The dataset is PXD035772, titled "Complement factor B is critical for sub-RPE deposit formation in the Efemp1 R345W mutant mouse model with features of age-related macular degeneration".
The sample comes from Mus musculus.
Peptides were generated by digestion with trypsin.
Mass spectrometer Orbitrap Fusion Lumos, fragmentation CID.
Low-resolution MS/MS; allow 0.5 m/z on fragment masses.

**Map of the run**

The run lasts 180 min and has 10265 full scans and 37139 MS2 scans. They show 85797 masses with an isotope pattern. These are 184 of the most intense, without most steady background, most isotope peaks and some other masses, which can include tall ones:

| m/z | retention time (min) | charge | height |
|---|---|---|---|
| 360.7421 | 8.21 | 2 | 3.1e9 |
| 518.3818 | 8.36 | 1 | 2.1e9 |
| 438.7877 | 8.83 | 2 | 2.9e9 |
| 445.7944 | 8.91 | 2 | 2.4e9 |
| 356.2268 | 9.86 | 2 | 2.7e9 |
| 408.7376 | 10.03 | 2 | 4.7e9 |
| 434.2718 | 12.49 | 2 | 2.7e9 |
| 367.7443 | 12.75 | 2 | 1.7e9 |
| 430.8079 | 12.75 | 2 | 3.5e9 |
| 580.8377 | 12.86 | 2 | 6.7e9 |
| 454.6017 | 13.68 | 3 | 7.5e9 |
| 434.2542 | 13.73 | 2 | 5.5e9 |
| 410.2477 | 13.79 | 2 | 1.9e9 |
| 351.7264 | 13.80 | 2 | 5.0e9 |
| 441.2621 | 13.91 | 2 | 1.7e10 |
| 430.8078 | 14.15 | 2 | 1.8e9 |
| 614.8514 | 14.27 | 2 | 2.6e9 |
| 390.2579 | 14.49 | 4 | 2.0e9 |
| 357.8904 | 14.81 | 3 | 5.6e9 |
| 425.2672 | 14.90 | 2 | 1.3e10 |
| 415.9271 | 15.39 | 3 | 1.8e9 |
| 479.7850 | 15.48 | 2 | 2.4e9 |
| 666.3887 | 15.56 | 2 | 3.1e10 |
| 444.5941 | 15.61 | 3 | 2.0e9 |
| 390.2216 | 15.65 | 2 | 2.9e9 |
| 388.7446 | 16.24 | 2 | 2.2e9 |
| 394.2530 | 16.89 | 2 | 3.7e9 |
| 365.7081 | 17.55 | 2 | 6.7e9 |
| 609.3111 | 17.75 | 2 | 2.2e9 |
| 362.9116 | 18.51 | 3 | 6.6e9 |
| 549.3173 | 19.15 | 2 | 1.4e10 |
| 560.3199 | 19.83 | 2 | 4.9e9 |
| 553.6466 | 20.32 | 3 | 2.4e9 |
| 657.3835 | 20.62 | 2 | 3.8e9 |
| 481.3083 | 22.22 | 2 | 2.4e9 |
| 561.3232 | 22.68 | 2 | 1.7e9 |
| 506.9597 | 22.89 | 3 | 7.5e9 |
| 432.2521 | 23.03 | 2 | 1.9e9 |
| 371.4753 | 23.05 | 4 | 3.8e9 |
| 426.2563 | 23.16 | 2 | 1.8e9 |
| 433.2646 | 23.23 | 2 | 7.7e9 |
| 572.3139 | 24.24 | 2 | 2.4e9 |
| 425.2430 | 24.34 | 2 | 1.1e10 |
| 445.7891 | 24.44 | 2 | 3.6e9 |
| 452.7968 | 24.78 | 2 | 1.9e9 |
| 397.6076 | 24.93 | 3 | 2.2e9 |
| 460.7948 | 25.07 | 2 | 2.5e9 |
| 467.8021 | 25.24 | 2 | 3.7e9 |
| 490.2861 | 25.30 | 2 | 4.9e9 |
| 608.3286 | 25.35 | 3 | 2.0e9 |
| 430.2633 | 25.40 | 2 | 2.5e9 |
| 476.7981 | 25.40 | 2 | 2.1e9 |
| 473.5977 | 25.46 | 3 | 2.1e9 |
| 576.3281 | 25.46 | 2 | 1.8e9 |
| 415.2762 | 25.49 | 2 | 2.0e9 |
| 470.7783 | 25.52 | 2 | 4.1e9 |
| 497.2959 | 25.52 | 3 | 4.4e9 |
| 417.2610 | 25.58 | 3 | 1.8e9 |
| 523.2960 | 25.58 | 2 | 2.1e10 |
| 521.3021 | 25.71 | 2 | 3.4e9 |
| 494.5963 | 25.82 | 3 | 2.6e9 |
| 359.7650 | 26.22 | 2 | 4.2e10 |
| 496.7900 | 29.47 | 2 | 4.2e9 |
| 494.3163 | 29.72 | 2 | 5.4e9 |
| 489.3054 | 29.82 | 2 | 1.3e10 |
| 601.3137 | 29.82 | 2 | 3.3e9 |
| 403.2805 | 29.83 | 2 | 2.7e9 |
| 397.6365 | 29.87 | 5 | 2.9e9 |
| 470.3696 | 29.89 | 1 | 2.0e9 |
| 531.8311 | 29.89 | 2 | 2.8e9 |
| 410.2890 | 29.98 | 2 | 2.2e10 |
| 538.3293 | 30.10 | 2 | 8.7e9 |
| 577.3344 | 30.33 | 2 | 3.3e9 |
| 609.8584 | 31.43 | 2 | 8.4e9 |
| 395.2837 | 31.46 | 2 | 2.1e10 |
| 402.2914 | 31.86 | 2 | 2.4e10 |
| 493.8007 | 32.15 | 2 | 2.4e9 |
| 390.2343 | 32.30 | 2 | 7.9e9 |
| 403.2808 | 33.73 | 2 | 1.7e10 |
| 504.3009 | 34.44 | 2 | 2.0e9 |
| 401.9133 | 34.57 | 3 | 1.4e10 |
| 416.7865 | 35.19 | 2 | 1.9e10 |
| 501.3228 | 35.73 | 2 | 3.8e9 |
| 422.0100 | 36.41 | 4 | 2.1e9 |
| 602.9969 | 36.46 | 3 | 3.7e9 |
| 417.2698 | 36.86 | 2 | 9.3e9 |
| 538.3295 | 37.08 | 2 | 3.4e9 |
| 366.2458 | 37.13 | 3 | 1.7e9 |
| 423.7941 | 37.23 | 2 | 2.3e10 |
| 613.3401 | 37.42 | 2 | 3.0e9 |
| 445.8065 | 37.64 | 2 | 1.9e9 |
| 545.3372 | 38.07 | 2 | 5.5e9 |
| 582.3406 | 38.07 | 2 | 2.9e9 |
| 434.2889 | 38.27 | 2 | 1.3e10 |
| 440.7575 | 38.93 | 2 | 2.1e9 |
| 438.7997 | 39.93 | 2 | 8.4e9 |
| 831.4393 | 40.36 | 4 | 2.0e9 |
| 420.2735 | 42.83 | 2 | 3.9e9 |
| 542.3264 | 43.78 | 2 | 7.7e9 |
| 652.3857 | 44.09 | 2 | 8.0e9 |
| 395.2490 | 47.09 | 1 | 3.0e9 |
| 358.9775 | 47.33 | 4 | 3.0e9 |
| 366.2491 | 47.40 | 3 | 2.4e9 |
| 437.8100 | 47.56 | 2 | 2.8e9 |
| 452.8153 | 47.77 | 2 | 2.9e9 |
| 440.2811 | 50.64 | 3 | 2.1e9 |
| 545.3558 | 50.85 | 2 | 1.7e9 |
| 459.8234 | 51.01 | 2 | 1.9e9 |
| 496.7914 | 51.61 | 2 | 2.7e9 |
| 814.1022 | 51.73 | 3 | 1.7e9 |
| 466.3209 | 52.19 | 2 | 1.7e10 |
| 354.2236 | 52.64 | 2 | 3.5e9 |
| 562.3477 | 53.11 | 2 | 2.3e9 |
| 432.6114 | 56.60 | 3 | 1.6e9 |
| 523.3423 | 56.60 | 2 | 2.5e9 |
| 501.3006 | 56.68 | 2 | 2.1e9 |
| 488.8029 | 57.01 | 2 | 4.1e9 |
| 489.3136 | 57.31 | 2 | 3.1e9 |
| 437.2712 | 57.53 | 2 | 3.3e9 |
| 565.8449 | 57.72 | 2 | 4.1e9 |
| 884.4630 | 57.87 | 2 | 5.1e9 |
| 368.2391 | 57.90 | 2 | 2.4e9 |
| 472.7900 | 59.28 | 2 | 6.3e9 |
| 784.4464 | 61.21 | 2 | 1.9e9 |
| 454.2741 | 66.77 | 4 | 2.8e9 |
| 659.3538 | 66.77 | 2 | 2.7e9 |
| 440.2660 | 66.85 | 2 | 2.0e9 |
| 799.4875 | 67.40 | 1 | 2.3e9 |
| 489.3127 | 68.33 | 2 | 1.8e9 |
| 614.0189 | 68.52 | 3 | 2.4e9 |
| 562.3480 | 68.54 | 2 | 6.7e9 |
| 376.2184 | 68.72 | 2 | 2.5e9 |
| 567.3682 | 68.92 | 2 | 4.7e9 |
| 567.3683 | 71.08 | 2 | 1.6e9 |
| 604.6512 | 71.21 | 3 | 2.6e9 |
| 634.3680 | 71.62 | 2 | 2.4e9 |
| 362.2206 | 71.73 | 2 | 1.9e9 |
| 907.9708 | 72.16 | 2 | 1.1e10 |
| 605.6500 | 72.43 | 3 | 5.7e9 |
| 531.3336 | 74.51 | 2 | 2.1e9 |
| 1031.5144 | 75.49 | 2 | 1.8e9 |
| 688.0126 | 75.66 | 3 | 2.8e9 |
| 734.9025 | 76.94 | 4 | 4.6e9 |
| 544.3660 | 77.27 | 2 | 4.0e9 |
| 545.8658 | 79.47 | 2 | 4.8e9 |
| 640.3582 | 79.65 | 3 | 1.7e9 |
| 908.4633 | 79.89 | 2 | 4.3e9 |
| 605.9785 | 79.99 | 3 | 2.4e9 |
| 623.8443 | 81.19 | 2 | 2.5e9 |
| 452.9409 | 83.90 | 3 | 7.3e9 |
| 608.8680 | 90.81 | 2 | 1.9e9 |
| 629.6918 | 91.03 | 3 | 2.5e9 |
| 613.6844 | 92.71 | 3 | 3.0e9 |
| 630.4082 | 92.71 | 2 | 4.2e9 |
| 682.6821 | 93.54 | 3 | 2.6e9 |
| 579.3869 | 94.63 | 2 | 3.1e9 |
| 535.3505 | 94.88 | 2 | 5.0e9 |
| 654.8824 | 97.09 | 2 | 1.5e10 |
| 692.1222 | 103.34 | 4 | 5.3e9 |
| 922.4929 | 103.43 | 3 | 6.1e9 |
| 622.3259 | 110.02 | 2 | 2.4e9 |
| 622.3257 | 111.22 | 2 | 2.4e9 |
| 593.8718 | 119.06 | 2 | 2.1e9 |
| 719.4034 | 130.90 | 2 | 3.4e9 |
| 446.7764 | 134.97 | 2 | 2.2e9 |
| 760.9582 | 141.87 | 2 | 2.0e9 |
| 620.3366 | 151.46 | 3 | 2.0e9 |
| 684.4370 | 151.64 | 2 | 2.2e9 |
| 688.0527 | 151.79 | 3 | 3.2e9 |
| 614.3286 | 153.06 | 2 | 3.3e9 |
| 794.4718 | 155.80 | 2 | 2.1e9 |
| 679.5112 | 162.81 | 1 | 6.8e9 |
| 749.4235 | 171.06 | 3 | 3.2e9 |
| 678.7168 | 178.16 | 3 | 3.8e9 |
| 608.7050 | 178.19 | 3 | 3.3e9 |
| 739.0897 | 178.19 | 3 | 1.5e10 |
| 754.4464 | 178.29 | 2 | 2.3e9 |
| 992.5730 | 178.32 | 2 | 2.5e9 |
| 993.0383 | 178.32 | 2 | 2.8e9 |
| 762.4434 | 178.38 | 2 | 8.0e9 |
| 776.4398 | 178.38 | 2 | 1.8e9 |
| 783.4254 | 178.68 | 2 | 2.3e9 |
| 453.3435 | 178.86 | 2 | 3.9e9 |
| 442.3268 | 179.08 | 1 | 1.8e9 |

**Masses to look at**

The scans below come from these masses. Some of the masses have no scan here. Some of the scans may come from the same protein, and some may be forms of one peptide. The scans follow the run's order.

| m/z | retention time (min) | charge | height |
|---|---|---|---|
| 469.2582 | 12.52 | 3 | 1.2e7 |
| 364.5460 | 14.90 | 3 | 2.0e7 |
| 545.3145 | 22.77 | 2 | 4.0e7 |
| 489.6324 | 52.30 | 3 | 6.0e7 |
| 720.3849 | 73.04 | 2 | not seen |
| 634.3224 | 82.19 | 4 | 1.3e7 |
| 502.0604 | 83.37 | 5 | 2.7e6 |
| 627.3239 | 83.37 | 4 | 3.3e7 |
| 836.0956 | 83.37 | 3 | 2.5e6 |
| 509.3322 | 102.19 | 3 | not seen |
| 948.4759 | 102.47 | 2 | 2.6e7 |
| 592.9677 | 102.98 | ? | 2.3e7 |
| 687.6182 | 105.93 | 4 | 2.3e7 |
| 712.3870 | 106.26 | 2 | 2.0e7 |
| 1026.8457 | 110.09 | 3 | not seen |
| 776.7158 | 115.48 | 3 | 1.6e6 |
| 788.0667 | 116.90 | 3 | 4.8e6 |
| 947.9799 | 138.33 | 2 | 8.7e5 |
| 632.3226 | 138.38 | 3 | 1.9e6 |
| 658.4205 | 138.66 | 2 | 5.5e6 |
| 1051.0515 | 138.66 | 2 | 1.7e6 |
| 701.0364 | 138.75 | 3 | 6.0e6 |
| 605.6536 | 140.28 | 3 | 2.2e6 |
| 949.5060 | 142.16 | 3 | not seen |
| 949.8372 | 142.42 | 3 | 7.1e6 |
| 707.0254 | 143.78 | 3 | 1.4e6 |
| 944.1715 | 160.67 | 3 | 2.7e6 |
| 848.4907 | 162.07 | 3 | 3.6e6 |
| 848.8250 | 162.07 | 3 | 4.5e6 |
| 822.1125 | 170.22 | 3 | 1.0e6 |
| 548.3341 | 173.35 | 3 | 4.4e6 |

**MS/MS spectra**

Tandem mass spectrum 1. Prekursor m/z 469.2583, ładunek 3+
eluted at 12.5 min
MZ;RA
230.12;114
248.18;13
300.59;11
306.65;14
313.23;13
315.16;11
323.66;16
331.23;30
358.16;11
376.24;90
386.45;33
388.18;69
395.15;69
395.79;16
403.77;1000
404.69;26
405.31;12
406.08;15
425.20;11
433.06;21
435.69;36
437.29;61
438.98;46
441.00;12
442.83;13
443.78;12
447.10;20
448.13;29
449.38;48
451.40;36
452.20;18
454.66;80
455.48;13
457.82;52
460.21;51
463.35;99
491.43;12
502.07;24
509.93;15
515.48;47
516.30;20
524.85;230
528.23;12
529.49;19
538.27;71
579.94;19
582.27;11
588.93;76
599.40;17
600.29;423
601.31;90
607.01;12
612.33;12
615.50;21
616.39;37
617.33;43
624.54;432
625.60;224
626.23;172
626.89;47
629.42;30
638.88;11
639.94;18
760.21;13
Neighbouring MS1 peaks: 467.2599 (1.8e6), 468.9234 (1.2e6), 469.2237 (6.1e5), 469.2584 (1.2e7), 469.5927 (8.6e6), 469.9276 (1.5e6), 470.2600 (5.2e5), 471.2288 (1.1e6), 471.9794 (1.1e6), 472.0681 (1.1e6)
Peptide: (+229.16)-TGPDC(+57.02)NRK(+229.16) (95%)
Ion assignments: y4++ (403.77) | b4 (600.29) | prec-H2O+++ (463.35) | b4 13C (601.31) | y1 (376.24) | y7++ (538.27) | b2 (388.18) | b1 (331.23)

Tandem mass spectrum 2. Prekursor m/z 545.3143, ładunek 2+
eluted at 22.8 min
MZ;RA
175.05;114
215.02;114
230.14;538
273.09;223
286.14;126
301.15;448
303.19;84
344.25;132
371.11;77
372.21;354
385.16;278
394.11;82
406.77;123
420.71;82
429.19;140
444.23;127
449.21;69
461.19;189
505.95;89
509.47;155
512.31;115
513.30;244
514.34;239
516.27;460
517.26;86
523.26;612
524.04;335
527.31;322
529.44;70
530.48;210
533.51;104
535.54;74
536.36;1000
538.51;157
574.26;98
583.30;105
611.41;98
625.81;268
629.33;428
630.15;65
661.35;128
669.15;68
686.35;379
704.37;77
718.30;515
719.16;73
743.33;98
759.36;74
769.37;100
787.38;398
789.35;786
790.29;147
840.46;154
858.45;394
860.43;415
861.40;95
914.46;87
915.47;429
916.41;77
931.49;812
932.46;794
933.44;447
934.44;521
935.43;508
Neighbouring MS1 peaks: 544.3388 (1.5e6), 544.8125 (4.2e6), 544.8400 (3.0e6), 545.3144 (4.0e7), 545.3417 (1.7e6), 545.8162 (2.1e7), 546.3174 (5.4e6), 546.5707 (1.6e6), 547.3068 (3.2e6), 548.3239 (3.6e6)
Peptide: (+229.16)-AAGSLGTAGR (99%)
Ion assignments: prec-H2O++ (536.36) | y9 (789.35) | y8 (718.30) | b4 (516.27) | b1 (301.15) | b9 (915.47) | b5 (629.33) | b7 (787.38) | b8 (858.45) | b6 (686.35) | b2 (372.21) | a1 (273.09) | y5 (461.19) | b8-H2O (840.46) | y9 13C (790.29) | b3 (429.19) | a2 (344.25) | y7 (661.35) | y3-NH3 (286.14) | y2-NH3 (215.02) | y1 (175.05) | b7-H2O (769.37) | y6 (574.26) | b5-H2O (611.41) | b4 13C (517.26) | y3 (303.19) | b9 13C (916.41) | a7 (759.36) | y8 13C (719.16) | b5 13C (630.15)

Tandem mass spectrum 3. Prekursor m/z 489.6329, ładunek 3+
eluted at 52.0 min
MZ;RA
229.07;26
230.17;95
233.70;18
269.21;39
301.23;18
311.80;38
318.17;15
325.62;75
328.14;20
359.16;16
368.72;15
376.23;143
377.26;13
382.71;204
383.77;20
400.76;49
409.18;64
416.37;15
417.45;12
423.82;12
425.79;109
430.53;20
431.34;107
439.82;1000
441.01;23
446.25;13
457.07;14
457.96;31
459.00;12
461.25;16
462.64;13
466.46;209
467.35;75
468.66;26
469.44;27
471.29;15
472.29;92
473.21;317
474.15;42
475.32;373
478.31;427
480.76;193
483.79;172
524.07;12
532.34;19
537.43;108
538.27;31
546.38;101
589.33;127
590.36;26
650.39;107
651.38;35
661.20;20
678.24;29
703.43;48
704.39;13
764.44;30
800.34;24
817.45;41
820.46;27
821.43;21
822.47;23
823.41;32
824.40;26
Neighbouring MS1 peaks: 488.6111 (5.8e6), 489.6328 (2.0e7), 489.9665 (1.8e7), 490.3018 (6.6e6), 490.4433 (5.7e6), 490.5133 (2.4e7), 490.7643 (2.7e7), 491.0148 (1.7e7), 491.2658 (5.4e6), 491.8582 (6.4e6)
Peptide: (+229.16)-VHALNNVNK(+229.16) (99%)
Ion assignments: b6++ (439.82) | b5++ (382.71) | b7-NH3++ or b7-H2O++ (480.76) | prec-H2O+++ (483.79) | y1 (376.23) | y3 (589.33) | b8-H2O++ or b3 (537.43) | b4 (650.39) | b8++ (546.38) | y2-H2O (472.29) | b4++ (325.62) | y5++ (409.18) | y4 (703.43) | y5 (817.45) | b3++ (269.21) | b4 13C (651.38) | b5 (764.44) | y3 13C (590.36) | y4 13C (704.39) | y1 13C (377.26)

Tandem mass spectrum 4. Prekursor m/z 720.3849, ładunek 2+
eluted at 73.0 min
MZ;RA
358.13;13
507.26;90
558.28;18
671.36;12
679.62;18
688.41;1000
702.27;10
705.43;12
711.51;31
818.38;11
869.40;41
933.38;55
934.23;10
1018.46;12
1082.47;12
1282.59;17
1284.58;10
Peptide: (+229.16)-QAEIM(+15.99)DMK(+229.16) (90%)
Ion assignments: y2 (507.26) | b6 (933.38) | prec-H2O++ (711.51) | b3 (558.28) | b4 (671.36) | b5 (818.38) | b6 13C (934.23)

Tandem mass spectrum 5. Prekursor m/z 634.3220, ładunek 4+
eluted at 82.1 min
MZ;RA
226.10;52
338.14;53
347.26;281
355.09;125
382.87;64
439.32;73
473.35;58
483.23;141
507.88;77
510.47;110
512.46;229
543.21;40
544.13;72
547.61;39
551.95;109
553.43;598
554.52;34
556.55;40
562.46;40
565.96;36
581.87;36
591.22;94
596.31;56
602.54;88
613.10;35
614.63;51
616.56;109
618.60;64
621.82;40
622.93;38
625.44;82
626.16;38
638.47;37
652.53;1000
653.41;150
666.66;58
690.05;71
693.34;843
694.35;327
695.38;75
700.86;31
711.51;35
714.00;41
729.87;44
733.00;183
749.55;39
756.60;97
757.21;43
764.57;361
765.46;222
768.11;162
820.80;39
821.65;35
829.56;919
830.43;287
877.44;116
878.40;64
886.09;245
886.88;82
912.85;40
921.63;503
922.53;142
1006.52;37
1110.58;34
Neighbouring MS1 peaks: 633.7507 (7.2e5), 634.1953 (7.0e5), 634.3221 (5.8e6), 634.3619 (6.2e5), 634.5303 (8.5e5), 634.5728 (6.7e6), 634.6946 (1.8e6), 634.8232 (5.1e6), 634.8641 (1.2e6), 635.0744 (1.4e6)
Peptide: (+229.16)-RNNPSTDAW(+31.99)PQELAPIGHNR (90%)
Ion assignments: b9++ (652.53) | b12++ (829.56) | y6 (693.34) | b14++ (921.63) | y7 (764.57) | y6 13C (694.35) | y6++ or b4-H2O++ (347.26) | b13++ (886.09) | y7 13C (765.46) | y4 (483.23) | y8 (877.44) | y11++ (616.56) | y8++ (439.32) | y7++ (382.87) | y8 13C (878.40) | b8++ (543.21) | y9 (1006.52) | b4 (711.51) | b10++ (700.86)

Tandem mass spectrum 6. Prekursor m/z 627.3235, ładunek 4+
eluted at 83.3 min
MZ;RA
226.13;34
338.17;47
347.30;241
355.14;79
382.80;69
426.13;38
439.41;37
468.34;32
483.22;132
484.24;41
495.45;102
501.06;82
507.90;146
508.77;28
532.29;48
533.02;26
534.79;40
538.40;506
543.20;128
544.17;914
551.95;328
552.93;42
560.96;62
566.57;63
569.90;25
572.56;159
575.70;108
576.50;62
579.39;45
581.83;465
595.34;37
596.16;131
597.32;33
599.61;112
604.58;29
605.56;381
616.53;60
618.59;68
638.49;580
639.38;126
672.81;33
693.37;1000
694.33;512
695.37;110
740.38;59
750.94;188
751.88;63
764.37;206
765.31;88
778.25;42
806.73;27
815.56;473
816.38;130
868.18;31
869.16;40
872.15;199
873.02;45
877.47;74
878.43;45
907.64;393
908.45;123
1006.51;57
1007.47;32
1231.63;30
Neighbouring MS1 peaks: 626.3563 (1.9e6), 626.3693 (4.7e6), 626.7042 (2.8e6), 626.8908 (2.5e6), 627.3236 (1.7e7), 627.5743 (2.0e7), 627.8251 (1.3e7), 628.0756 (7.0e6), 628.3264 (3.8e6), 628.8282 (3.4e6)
Relative to scan 5, this peptide measures about 27.99 Da lighter. The peaks in common include scan 5's y4, y6, y7, y7++, y8, y8++, y9 and y11++. Moved by the same mass, divided by the ion's charge: scan 5's b9++ to 638.49, b12++ to 815.56, b13++ to 872.15, b14++ to 907.64.
Peptide: (+229.16)-RNNPSTDAW(+3.99)PQELAPIGHNR (90%)
Ion assignments: y6 (693.37) | b9++ (638.49) | y6 13C (694.33) | b12++ (815.56) | b14++ (907.64) | y6++ or b4-H2O++ (347.30) | y7 (764.37) | b13++ (872.15) | b11++ (750.94) | b7++ (507.90) | y4 (483.22) | y5 (596.16) | b8++ (543.20) | y16+++ (599.61) | y7 13C (765.31) | y8 (877.47) | y7++ (382.80) | y11++ (616.53) | y9 (1006.51) | y8 13C (878.43) | y4 13C (484.24) | y3 (426.13) | y8++ (439.41) | y9 13C (1007.47) | y11 (1231.63)

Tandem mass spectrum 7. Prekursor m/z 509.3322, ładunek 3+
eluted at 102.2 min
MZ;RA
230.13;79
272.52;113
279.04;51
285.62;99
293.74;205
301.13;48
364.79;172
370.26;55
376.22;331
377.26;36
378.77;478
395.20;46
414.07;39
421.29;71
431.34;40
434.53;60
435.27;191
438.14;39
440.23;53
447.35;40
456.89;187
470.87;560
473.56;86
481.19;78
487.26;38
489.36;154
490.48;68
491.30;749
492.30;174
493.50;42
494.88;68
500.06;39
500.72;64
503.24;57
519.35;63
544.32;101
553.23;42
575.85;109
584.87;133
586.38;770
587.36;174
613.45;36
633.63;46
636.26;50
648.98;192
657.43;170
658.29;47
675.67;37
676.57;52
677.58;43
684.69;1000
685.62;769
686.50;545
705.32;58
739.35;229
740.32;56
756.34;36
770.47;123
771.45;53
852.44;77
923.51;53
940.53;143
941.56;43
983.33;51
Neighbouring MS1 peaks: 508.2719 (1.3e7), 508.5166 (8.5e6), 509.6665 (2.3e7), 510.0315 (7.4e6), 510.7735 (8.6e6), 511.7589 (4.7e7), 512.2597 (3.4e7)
Peptide: (+229.16)-ALRGEIAPLK(+229.16) (99%)
Ion assignments: y3 (586.38) | b7++ (470.87) | b5++ (378.77) | y1 (376.22) | b5-NH3 (739.35) | y3++ (293.74) | b6++ (435.27) | y3 13C (587.36) | y4 (657.43) | y2 (489.36) | b7 (940.53) | y5 (770.47) | b9++ (575.85) | b3++ (285.62) | b6-NH3 (852.44) | y2 13C (490.48) | b8++ (519.35) | b5-NH3 13C (740.32) | y5 13C (771.45) | b7-NH3 (923.51) | b1 (301.13) | y4 13C (658.29) | b7 13C (941.56) | b5 (756.34) | y9++ (613.45) | y1 13C (377.26)

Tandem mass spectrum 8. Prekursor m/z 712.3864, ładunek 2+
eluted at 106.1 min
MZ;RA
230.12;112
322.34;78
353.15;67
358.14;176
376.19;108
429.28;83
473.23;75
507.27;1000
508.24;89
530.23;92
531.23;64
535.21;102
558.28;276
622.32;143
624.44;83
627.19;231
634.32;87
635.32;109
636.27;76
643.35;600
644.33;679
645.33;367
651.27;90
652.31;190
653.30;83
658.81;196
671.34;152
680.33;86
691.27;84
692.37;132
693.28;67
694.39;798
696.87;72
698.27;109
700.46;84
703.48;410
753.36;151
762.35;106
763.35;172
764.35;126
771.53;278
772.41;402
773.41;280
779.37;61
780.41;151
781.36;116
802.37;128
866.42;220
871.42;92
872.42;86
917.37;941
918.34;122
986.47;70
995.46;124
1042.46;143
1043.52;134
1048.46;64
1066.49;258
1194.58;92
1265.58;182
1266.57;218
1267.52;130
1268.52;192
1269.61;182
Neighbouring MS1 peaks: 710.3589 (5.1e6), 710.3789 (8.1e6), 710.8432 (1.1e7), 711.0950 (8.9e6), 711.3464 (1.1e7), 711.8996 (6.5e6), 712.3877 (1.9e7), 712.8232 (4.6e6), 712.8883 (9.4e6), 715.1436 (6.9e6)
Against scan 4, the neutral mass is about 16.00 Da lighter. Recurring here: scan 4's b3, b4 and y2. Moved by the same mass: that scan's b5 to 802.37, b6 to 917.37.
Peptide: (+229.16)-QAEIMDMK(+229.16) (99%)
Ion assignments: y2 (507.27) | b6 (917.37) | a4 (643.35) | prec-H2O++ (703.48) | b3 (558.28) | y7 (1066.49) | y5 (866.42) | b1 (358.14) | b4 (671.34) | y4 (753.36) | y3 (622.32) | b5 (802.37) | y6 (995.46) | b6 13C (918.34) | y1 (376.19) | a3 (530.23) | y2 13C (508.24) | b2 (429.28)

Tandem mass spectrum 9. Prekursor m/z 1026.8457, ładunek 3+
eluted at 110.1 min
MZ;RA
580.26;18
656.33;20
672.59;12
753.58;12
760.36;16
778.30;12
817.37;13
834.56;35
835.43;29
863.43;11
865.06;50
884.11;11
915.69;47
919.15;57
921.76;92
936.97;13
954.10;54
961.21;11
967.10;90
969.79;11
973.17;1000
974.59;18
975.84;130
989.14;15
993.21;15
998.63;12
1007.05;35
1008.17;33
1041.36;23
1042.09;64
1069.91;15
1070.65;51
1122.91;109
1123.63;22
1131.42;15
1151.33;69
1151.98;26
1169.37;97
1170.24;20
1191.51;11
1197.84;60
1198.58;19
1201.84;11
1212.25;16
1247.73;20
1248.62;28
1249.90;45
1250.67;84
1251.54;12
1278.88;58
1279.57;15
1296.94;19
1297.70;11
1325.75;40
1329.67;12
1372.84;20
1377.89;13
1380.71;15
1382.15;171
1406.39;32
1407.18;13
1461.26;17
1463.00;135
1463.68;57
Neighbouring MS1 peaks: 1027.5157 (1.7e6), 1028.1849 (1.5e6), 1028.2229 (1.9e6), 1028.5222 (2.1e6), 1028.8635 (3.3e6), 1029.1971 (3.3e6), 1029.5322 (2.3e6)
Peptide: no confident match

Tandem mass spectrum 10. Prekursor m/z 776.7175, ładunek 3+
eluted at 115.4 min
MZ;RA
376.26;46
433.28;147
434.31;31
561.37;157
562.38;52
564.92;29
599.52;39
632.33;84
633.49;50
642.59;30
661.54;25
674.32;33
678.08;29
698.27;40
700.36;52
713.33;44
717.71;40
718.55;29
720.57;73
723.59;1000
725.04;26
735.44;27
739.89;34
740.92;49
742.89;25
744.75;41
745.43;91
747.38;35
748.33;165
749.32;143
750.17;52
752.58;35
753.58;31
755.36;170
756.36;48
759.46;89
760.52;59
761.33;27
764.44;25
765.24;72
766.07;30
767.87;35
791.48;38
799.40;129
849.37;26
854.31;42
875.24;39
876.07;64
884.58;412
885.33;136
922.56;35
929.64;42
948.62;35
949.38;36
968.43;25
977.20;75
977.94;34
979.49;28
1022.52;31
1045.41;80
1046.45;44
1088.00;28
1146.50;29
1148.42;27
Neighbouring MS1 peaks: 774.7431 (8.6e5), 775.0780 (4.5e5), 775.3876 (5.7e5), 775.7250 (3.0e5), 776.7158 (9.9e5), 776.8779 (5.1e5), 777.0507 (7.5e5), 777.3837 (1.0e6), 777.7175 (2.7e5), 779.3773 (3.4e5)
Peptide: (+229.16)-NM(+15.99)QEPSLTC(+57.02)FDQAQGK(+229.16) (90%)
Ion assignments: b13++ (884.58) | b4 (748.33) | y3 (561.37) | y2 (433.28) | y4 (632.33) | b7 (1045.41) | y3 13C (562.38) | y1 (376.26) | b7 13C (1046.45) | y2 13C (434.31) | y7 (1022.52) | b8 (1146.50)

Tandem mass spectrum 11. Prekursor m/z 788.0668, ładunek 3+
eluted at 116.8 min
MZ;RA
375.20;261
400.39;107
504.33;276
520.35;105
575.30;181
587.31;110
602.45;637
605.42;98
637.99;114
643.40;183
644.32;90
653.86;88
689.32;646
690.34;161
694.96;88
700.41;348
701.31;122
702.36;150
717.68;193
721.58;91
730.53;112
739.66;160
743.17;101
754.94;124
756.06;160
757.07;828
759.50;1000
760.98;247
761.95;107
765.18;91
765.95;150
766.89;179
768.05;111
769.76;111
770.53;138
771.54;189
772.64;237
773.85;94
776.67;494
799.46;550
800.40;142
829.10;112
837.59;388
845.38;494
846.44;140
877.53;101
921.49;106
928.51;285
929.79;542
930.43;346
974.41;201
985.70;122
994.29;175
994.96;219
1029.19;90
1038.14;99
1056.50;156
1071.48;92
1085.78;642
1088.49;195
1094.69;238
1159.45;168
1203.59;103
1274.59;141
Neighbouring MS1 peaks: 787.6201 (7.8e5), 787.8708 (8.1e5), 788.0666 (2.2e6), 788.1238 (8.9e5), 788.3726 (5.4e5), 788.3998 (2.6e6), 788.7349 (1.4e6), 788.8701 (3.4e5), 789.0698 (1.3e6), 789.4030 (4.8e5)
Peptide: (+229.16)-SAQALVEQM(+15.99)ANEGVNAESIR (99%)
Ion assignments: b12++ (759.50) | y6 (689.32) | b19-H2O++ (1085.78) | b9++ (602.45) | b6 (799.46) | b16++ (929.79) | y8 (845.38) | b14++ (837.59) | b5 (700.41) | b7 (928.51) | y4 (504.33) | y3 (375.20) | b19++ (1094.69) | b17++ (994.96) | y9 (974.41) | y10 (1088.49) | y5 (575.30) | y11 (1159.45) | y6 13C (690.34) | b8 (1056.50) | b6 13C (800.40) | b10 (1274.59) | y8 13C (846.44) | b5 13C (701.31) | b10++ (637.99) | b4 (587.31) | b9 (1203.59) | b18++ (1038.14) | y10-NH3 (1071.48) | b11++ (694.96) | y12++ (653.86)

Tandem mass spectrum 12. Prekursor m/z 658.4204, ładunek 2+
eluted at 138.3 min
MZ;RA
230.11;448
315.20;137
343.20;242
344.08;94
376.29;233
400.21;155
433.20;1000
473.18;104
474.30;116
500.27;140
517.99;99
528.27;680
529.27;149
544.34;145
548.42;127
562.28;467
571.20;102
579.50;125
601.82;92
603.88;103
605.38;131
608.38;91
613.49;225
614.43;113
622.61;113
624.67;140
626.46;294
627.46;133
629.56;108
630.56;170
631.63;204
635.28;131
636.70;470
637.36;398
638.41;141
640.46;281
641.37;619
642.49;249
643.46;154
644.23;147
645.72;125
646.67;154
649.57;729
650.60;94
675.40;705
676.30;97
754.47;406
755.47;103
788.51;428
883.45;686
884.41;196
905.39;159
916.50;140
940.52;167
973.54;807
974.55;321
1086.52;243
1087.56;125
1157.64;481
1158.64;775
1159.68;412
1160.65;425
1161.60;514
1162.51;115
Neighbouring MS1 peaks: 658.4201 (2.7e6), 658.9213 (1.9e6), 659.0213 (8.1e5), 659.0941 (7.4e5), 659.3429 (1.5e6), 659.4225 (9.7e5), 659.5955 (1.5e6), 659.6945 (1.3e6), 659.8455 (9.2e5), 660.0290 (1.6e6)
Peptide: (+229.16)-LGQIIEGK(+229.16) (99%)
Ion assignments: y2 (433.20) | y7 (973.54) | prec-H2O++ (649.57) | y4 (675.40) | b6 (883.45) | b3 (528.27) | b4 (641.37) | y3 (562.28) | y5 (788.51) | b5 (754.47) | y7 13C (974.55) | b4 13C (642.49) | b1 (343.20) | y1 (376.29) | b6 13C (884.41) | b7 (940.52) | b2 (400.21) | b3 13C (529.27) | y3-H2O (544.34) | y6 (916.50) | a3 (500.27) | a1 (315.20) | b5 13C (755.47) | y4 13C (676.30)

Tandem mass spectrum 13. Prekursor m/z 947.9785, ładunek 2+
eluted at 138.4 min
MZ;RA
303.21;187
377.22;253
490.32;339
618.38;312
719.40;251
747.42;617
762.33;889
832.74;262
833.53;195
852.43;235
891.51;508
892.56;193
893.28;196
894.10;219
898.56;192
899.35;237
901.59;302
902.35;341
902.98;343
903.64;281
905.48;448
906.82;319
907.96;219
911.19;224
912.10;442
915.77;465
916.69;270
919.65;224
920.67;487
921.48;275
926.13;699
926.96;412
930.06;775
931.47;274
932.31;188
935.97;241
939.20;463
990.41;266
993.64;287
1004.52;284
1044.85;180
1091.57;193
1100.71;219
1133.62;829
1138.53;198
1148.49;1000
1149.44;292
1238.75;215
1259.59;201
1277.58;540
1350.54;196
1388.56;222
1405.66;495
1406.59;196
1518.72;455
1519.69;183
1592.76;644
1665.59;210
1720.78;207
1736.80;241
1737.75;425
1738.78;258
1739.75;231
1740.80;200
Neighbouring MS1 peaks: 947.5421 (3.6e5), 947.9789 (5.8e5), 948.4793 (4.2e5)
Peptide: (+229.16)-FLQEGTVEGC(+57.02)LEQR (99%)
Ion assignments: y10 (1148.49) | y6 (762.33) | b8 (1133.62) | b12 (1592.76) | b4 (747.42) | y11 (1277.58) | y7 (891.51) | y12 (1405.66) | prec-H2O++ (939.20) | y13 (1518.72) | b6 (905.48) | b2 (490.32) | b3 (618.38) | y10 13C (1149.44) | b7 (1004.52) | y8 (990.41) | b1 (377.22) | a4 (719.40) | y12-NH3 (1388.56) | b13 (1720.78) | y11-H2O (1259.59) | y12 13C (1406.59) | b10 (1350.54) | y7 13C (892.56) | y9 (1091.57) | y2 (303.21) | y13 13C (1519.69)

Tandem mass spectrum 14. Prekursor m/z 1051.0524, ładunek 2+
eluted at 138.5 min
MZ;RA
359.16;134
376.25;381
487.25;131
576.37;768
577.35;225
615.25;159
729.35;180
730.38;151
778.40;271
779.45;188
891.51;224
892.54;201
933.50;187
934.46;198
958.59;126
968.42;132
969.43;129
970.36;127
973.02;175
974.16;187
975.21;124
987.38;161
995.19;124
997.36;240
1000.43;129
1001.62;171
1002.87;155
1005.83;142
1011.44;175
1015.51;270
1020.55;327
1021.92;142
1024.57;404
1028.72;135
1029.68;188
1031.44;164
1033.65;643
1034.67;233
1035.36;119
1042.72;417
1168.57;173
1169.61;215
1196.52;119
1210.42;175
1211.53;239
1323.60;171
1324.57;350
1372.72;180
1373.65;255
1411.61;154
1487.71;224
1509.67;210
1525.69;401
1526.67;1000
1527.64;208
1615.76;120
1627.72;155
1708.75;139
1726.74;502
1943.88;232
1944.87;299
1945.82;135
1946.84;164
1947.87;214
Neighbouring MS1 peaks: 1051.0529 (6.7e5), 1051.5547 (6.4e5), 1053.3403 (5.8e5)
Peptide: (+229.16)-EQQNGFNYLSDTVK(+229.16) (99%)
Ion assignments: y3 (576.37) | b11 (1525.69) | y1 (376.25) | y5 (778.40) | y3 13C (577.35) | y6 (891.51) | b6 (933.50) | b4 (729.35) | y10 (1372.72) | b8 (1210.42) | y8 (1168.57) | b9 (1323.60) | b3 (615.25) | b13-NH3 (1708.75) | b1 (359.16) | b2 (487.25)

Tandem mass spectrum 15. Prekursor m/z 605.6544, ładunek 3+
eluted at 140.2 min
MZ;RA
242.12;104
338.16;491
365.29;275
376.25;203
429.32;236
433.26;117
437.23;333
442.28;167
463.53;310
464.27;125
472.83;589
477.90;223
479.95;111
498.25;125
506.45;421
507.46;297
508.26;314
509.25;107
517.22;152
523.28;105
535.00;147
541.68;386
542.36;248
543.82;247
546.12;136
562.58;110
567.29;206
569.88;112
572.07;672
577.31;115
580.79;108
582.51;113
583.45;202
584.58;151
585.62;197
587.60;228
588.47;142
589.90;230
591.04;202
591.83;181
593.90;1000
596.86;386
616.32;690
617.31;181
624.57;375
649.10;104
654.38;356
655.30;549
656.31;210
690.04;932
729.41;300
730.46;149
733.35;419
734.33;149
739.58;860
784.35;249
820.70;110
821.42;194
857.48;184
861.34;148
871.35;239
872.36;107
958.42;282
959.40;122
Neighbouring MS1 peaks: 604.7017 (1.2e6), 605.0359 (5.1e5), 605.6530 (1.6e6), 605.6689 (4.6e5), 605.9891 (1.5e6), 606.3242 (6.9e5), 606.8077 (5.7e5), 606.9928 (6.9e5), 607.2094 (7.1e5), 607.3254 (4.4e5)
Peptide: (+229.16)-SEAVLQSSEFAVYR (99%)
Ion assignments: b11++ (690.04) | b12++ (739.58) | b4 (616.32) | b7++ (472.83) | y5 (655.30) | y2 (338.16) | b10++ (654.38) | y3 (437.23) | y4 (508.26) | b5 (729.41) | y8 (958.42) | y6 (784.35) | y9++ (543.82) | y7 (871.35) | y5 13C (656.31) | b13++ (821.42) | b6 (857.48) | b4 13C (617.31) | b3 (517.22) | b5 13C (730.46) | y8 13C (959.40) | y8++ (479.95) | b9++ (580.79) | y7 13C (872.36) | y4 13C (509.25)

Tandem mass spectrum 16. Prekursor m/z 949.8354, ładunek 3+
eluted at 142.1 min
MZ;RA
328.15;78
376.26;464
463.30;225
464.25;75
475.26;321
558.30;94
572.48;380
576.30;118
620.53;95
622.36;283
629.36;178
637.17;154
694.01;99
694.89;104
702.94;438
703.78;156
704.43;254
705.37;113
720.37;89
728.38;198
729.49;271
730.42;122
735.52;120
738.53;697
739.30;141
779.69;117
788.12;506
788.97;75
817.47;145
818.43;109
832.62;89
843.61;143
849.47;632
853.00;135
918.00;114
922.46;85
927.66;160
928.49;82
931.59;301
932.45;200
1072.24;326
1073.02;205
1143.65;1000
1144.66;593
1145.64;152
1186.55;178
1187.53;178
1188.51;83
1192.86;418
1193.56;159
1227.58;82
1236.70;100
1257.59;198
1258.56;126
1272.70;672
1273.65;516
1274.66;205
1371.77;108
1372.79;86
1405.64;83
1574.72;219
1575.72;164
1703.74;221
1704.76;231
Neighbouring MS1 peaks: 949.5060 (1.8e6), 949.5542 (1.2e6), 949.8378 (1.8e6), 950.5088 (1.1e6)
Peptide: (+229.16)-QAEGLSEN(+0.98)GAAM(+15.99)AVEPTQIQLSK(+229.16) (65%); alternatively (+229.16)-QAEGLSENGAAM(+15.99)AVEPTQIQLSK(+229.16) as its M+1 isotope (30%)
Ion assignments for the first candidate: y8 (1143.65) | b13++ (738.53) | y9 (1272.70) | y8 13C (1144.66) | y9 13C (1273.65) | b14++ (788.12) | y1 (376.26) | b21++ (1192.86) | y8++ (572.48) | b19++ (1072.24) | y4 (704.43) | y2 (463.30) | b5 (728.38) | b10 (1187.53) | y5 (817.47) | b15++ (853.00) | y3 (576.30) | y4 13C (705.37) | y10 (1371.77) | b22++ or y22-H2O++ (1236.70) | b3 (558.30) | y10 13C (1372.79) | b10 13C (1188.51) | b12 (1405.64) | b22-H2O++ (1227.58) | y2 13C (464.25)

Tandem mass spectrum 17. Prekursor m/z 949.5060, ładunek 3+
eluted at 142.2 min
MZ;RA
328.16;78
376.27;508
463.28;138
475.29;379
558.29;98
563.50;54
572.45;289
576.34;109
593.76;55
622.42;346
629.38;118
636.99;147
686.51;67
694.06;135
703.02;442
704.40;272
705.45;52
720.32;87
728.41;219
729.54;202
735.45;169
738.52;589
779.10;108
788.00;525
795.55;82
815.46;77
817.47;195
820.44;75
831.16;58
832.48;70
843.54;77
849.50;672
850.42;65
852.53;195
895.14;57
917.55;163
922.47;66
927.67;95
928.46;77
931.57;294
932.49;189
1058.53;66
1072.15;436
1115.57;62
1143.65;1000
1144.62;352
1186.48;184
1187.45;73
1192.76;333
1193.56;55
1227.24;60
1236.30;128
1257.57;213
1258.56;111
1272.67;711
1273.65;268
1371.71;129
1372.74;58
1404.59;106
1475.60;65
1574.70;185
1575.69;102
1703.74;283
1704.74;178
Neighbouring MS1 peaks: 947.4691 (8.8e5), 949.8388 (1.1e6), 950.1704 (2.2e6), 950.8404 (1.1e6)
Peptide: (+229.16)-QAEGLSENGAAM(+15.99)AVEPTQIQLSK(+229.16) (99%)
Ion assignments: y8 (1143.65) | y9 (1272.67) | b13++ (738.52) | b14++ (788.00) | y1 (376.27) | b12++ (703.02) | b19++ (1072.15) | y8 13C (1144.62) | b21++ (1192.76) | y8++ (572.45) | b15 (1703.74) | y4 (704.40) | y9 13C (1273.65) | b5 (728.41) | b11 (1257.57) | b15++ (852.53) | y5 (817.47) | b14 (1574.70) | b10 (1186.48) | b15 13C (1704.74) | y9++ (636.99) | y2 (463.28) | b12-H2O++ (694.06) | y10 (1371.71) | b22++ or y22-H2O++ (1236.30) | b11++ (629.38) | b11 13C (1258.56) | y3 (576.34) | b14-H2O++ (779.10) | b12 (1404.59) | b14 13C (1575.69) | b3 (558.29) | y12++ (795.55) | b6 (815.46) | b15-H2O++ (843.54) | b10 13C (1187.45) | b8 (1058.53) | b13 (1475.60) | b9 (1115.57) | b22-H2O++ (1227.24) | y13++ (831.16) | y10 13C (1372.74) | y15++ (895.14) | b10++ (593.76) | y4 13C (705.45)

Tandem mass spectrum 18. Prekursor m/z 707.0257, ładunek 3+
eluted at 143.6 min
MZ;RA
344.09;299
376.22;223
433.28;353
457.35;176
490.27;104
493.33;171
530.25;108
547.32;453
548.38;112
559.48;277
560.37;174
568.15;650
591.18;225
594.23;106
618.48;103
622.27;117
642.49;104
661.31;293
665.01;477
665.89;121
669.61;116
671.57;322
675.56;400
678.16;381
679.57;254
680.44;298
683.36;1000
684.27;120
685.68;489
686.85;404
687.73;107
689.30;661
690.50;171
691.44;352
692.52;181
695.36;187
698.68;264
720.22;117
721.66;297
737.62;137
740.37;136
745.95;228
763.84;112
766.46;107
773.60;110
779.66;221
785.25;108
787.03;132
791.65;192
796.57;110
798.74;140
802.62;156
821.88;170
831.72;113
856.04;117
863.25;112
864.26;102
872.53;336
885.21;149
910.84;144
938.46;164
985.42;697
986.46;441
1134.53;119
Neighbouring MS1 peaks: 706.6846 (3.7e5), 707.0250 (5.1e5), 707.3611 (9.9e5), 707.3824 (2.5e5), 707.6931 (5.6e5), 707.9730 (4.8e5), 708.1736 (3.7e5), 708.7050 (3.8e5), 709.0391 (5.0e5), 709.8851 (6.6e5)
Peptide: (+229.16)-SFTSM(+15.99)DAPVM(+15.99)IMNGK(+229.16) (99%)
Ion assignments: b7 (985.42) | y8++ (568.15) | b10++ (665.01) | y3 (547.32) | b7 13C (986.46) | y4 (678.16) | y2 (433.28) | b14++ (872.53) | y4-NH3 or y10++ (661.31) | b9++ (591.18) | y1 (376.22) | b7++ (493.33) | y6 (938.46) | b12++ (787.03) | y8 (1134.53) | y3 13C (548.38) | y3-NH3 (530.25)

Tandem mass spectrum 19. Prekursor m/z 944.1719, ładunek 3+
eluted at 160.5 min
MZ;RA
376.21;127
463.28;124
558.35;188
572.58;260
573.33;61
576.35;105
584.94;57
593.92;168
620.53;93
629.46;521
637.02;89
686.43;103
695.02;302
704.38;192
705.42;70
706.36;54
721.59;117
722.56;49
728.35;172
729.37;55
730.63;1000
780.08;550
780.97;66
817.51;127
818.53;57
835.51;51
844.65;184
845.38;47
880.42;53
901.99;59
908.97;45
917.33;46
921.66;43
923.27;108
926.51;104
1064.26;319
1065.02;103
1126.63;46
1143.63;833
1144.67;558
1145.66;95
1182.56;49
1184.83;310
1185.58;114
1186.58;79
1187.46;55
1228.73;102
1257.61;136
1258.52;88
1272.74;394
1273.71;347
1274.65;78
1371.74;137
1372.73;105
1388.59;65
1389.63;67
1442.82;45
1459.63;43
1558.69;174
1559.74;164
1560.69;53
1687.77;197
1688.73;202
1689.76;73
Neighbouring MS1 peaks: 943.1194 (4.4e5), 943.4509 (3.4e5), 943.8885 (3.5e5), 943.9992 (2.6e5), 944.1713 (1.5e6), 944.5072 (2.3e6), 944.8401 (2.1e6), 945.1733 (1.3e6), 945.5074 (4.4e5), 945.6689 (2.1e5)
Relative to scan 17, this peptide measures about 16.00 Da lighter. The peaks in common include that scan's y3, y4, y5, y8, y8++, y9, y9++ and y10. Moved by the same mass, divided by the ion's charge: that scan's b12 to 1388.59, b12++ to 695.02, b13 to 1459.63, b13++ to 730.63, b14 to 1558.69.
Peptide: (+229.16)-QAEGLSENGAAMAVEPTQIQLSK(+229.16) (99%)
Ion assignments: b13++ (730.63) | y8 (1143.63) | y8 13C (1144.67) | b14++ (780.08) | b11++ (629.46) | y9 (1272.74) | y9 13C (1273.71) | b19++ (1064.26) | b21++ (1184.83) | b12++ (695.02) | y8++ (572.58) | b15 13C (1688.73) | b15 (1687.77) | y4 (704.38) | b3 or y3-H2O (558.35) | b15++ (844.65) | b14 (1558.69) | b5 (728.35) | b10++ (593.92) | b14 13C (1559.74) | y10 (1371.74) | b11 (1257.61) | y1 (376.21) | y5 (817.51) | y2 (463.28) | b13-H2O++ or y11++ (721.59) | y10 13C (1372.73) | y3 (576.35) | b7-H2O (926.51) | y4-H2O or y10++ (686.43) | b11-H2O++ (620.53) | y9++ (637.02) | b11 13C (1258.52) | b10 (1186.58) | y4 13C (705.42) | b12 13C (1389.63) | b12 (1388.59) | y5 13C (818.53) | b10 13C (1187.46) | b5 13C (729.37) | b15-H2O++ (835.51) | y8-NH3 (1126.63) | y11 (1442.82) | b13 (1459.63)

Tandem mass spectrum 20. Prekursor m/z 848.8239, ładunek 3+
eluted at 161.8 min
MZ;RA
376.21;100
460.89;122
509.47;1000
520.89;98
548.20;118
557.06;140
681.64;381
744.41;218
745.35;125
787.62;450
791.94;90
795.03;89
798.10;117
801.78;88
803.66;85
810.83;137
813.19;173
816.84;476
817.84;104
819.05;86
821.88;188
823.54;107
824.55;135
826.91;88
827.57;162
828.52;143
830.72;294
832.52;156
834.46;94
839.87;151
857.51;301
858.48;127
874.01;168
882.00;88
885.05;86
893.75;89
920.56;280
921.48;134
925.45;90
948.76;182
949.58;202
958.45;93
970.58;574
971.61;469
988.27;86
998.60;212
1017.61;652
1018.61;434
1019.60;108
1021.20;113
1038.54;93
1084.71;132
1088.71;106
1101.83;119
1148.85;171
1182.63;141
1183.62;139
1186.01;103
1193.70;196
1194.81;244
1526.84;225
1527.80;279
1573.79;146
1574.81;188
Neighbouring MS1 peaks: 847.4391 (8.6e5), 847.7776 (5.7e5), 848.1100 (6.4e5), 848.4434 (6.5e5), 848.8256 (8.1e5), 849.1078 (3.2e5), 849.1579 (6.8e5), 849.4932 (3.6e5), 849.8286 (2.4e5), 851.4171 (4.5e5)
Peptide: (+229.16)-LSSLNIIPDSGAEPPPK(+229.16)PPR as its M+1 isotope (60%); alternatively (+229.16)-LSSLN(+0.98)IIPDSGAEPPPK(+229.16)PPR (30%)
Ion assignments for the first candidate: y7++ (509.47) | y7 (1017.61) | b7 (970.58) | y13++ (787.62) | y7 13C (1018.61) | y11++ (681.64) | b6 (857.51) | y6 (920.56) | b13 (1526.84) | b5 (744.41) | y13 (1573.79) | b9 (1182.63) | y6 13C (921.48) | b6 13C (858.48) | b5 13C (745.35) | y6++ (460.89) | y5 (823.54) | b14-H2O++ (803.66)

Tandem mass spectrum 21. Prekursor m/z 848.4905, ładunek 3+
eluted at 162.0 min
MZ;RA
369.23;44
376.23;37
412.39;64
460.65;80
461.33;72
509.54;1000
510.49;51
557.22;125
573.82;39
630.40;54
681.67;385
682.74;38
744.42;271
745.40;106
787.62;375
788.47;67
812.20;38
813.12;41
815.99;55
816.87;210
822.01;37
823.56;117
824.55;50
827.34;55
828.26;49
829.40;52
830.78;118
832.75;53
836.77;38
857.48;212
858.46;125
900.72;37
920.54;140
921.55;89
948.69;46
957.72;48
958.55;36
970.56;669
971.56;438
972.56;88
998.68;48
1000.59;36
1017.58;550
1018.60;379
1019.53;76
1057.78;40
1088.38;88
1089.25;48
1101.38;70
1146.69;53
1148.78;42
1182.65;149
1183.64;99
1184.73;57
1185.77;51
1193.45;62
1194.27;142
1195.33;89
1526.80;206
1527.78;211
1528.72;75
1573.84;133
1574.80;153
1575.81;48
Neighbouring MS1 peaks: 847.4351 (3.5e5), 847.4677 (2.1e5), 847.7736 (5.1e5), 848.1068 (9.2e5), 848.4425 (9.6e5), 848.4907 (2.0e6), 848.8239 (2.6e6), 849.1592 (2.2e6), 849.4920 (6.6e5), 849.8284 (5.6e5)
Peptide: (+229.16)-LSSLNIIPDSGAEPPPK(+229.16)PPR (99%)
Ion assignments: y7++ (509.54) | b7 (970.56) | y7 (1017.58) | b7 13C (971.56) | y11++ (681.67) | y7 13C (1018.60) | y13++ (787.62) | b5 (744.42) | b6 (857.48) | b13 13C (1527.78) | b13 (1526.80) | y13 13C (1574.80) | b9 (1182.65) | y6 (920.54) | y13 (1573.84) | b6 13C (858.46) | y5 (823.56) | b5 13C (745.40) | b9 13C (1183.64) | y6 13C (921.55) | b17++ (1088.38) | b4 (630.40) | y8 (1146.69) | y5 13C (824.55) | y16++ (957.72) | y3 (369.23) | y18++ (1057.78) | y8++ (573.82) | y7-NH3 (1000.59)

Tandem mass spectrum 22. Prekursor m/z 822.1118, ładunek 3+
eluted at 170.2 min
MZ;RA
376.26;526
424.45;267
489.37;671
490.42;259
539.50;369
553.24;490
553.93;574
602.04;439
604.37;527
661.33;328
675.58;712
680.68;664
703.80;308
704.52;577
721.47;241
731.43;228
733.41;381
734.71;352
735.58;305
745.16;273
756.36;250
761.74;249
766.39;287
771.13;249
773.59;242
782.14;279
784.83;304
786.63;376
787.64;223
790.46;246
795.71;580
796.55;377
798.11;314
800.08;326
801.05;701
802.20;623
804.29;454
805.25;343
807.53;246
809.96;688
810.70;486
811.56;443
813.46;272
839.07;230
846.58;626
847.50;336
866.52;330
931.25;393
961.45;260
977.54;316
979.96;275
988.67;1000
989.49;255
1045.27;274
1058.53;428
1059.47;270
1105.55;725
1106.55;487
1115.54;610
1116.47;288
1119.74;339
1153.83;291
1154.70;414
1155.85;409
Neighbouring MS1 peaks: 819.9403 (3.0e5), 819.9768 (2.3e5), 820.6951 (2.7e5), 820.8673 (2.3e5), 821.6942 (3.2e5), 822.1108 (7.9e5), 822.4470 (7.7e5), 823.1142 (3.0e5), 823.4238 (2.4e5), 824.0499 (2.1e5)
Peptide: (+229.16)-K(+229.16)MEEEPFGPDLEDLK(+229.16) (99%)
Ion assignments: b13++ (988.67) | b5 (1105.55) | b7++ (675.58) | y2 (489.37) | y10++ (680.68) | y5 (846.58) | y8 (1115.54) | y3 (604.37) | y1 (376.26) | b5++ (553.24) | b5 13C (1106.55) | b6++ (602.04) | y7 (1058.53) | b12++ (931.25) | y4 (733.41) | b11++ (866.52) | b8++ (703.80) | y8 13C (1116.47) | b13-NH3++ or b13-H2O++ (979.96) | b14++ (1045.27) | y11++ (745.16) | y7 13C (1059.47) | b3++ (424.45) | y6 (961.45) | y2 13C (490.42)

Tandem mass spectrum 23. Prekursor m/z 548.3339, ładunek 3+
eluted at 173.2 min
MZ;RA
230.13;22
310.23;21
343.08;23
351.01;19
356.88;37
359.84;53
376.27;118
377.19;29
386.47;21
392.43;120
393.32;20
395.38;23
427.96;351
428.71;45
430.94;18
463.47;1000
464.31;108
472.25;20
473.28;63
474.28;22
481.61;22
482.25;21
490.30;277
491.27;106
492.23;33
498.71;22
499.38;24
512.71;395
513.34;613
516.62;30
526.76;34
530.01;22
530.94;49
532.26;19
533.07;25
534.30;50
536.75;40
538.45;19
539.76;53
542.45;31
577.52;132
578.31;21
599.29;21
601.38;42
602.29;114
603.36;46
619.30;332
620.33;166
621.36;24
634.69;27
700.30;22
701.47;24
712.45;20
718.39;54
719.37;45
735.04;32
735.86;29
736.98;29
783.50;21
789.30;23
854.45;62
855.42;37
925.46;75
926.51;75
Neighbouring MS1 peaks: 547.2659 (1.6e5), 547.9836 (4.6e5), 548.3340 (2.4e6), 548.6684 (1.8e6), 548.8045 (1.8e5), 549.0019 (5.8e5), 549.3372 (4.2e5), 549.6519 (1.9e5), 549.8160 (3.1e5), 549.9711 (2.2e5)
Peptide: (+229.16)-LQQIAAAVENK(+229.16) (99%)
Ion assignments: b7++ (463.47) | b8++ (512.71) | b6++ (427.96) | y3 (619.30) | y2 (490.30) | y3 13C (620.33) | b9++ (577.52) | b5++ (392.43) | y1 (376.27) | y3-NH3 (602.29) | y2 13C (491.27) | b7 (925.46) | y2-NH3 (473.28) | b6 (854.45) | y4 (718.39) | y3-NH3 13C (603.36) | b6 13C (855.42) | y1 13C (377.19) | y5++ (395.38) | y2-NH3 13C (474.28) | b5 (783.50) | b3 (599.29) | y2-H2O (472.25) | b4 (712.45)

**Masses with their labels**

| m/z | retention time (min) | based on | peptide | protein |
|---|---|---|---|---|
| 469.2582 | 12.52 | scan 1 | (+229.16)-TGPDC(+57.02)NRK(+229.16) | Dct |
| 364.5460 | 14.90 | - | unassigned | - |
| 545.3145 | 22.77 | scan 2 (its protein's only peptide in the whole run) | (+229.16)-AAGSLGTAGR | Wnt2b (rests on one peptide) |
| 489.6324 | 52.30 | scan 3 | (+229.16)-VHALNNVNK(+229.16) | Dmd |
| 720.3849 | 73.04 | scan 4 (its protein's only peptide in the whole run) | (+229.16)-QAEIM(+15.99)DMK(+229.16) | Chmp2a (rests on one peptide) |
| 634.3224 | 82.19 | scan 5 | (+229.16)-RNNPSTDAW(+31.99)PQELAPIGHNR | Dct |
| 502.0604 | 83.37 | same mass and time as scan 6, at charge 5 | (+229.16)-RNNPSTDAW(+3.99)PQELAPIGHNR | Dct |
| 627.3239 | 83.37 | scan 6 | (+229.16)-RNNPSTDAW(+3.99)PQELAPIGHNR | Dct |
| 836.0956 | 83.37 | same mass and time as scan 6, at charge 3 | (+229.16)-RNNPSTDAW(+3.99)PQELAPIGHNR | Dct |
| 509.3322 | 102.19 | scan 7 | (+229.16)-ALRGEIAPLK(+229.16) | Dmd |
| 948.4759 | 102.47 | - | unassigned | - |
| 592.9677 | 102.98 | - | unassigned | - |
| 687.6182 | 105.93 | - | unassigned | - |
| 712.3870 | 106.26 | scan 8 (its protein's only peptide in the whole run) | (+229.16)-QAEIMDMK(+229.16) | Chmp2a (rests on one peptide) |
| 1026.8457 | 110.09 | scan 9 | unassigned | - |
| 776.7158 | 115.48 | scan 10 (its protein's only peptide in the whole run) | (+229.16)-NM(+15.99)QEPSLTC(+57.02)FDQAQGK(+229.16) | Rgs8 (rests on one peptide) |
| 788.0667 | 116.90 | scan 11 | (+229.16)-SAQALVEQM(+15.99)ANEGVNAESIR | Dmd |
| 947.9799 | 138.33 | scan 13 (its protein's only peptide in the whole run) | (+229.16)-FLQEGTVEGC(+57.02)LEQR | C2cd5 (rests on one peptide) |
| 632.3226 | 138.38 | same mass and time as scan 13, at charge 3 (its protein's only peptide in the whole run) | (+229.16)-FLQEGTVEGC(+57.02)LEQR | C2cd5 (rests on one peptide) |
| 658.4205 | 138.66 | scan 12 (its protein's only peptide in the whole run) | (+229.16)-LGQIIEGK(+229.16) | Zpr1 (rests on one peptide) |
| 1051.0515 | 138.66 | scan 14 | (+229.16)-EQQNGFNYLSDTVK(+229.16) | Dmd |
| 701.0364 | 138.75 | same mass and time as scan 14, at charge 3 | (+229.16)-EQQNGFNYLSDTVK(+229.16) | Dmd |
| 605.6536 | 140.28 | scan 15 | (+229.16)-SEAVLQSSEFAVYR | Dmd |
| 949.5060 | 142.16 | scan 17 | (+229.16)-QAEGLSENGAAM(+15.99)AVEPTQIQLSK(+229.16) | Dmd |
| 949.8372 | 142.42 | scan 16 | (+229.16)-QAEGLSEN(+0.98)GAAM(+15.99)AVEPTQIQLSK(+229.16) (modification uncertain) | Dmd |
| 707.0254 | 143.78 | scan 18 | (+229.16)-SFTSM(+15.99)DAPVM(+15.99)IMNGK(+229.16) | Add3 |
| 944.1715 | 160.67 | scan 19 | (+229.16)-QAEGLSENGAAMAVEPTQIQLSK(+229.16) | Dmd |
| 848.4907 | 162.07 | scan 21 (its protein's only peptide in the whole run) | (+229.16)-LSSLNIIPDSGAEPPPK(+229.16)PPR | Mical1 (rests on one peptide) |
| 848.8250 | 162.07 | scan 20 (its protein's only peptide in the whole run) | (+229.16)-LSSLNIIPDSGAEPPPK(+229.16)PPR as its M+1 isotope (uncertain) | Mical1 (rests on one peptide) |
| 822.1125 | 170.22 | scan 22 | (+229.16)-K(+229.16)MEEEPFGPDLEDLK(+229.16) | Dmd |
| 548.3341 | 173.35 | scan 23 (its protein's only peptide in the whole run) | (+229.16)-LQQIAAAVENK(+229.16) | Plxnb1 (rests on one peptide) |

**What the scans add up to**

- Scans 1, 5 and 6: 2 peptides of L-dopachrome tautomerase (Dct, P29812). These scans cover residues 114-121 and 409-428 of its 517 residues.
- Scans 3, 7, 11, 14, 15, 16, 17, 19 and 22: 7 peptides of Dystrophin (Dmd, P11531). These scans cover residues 71-79, 475-489, 740-753, 785-804, 993-1006, 1934-1956 and 2973-2982 of its 3678 residues.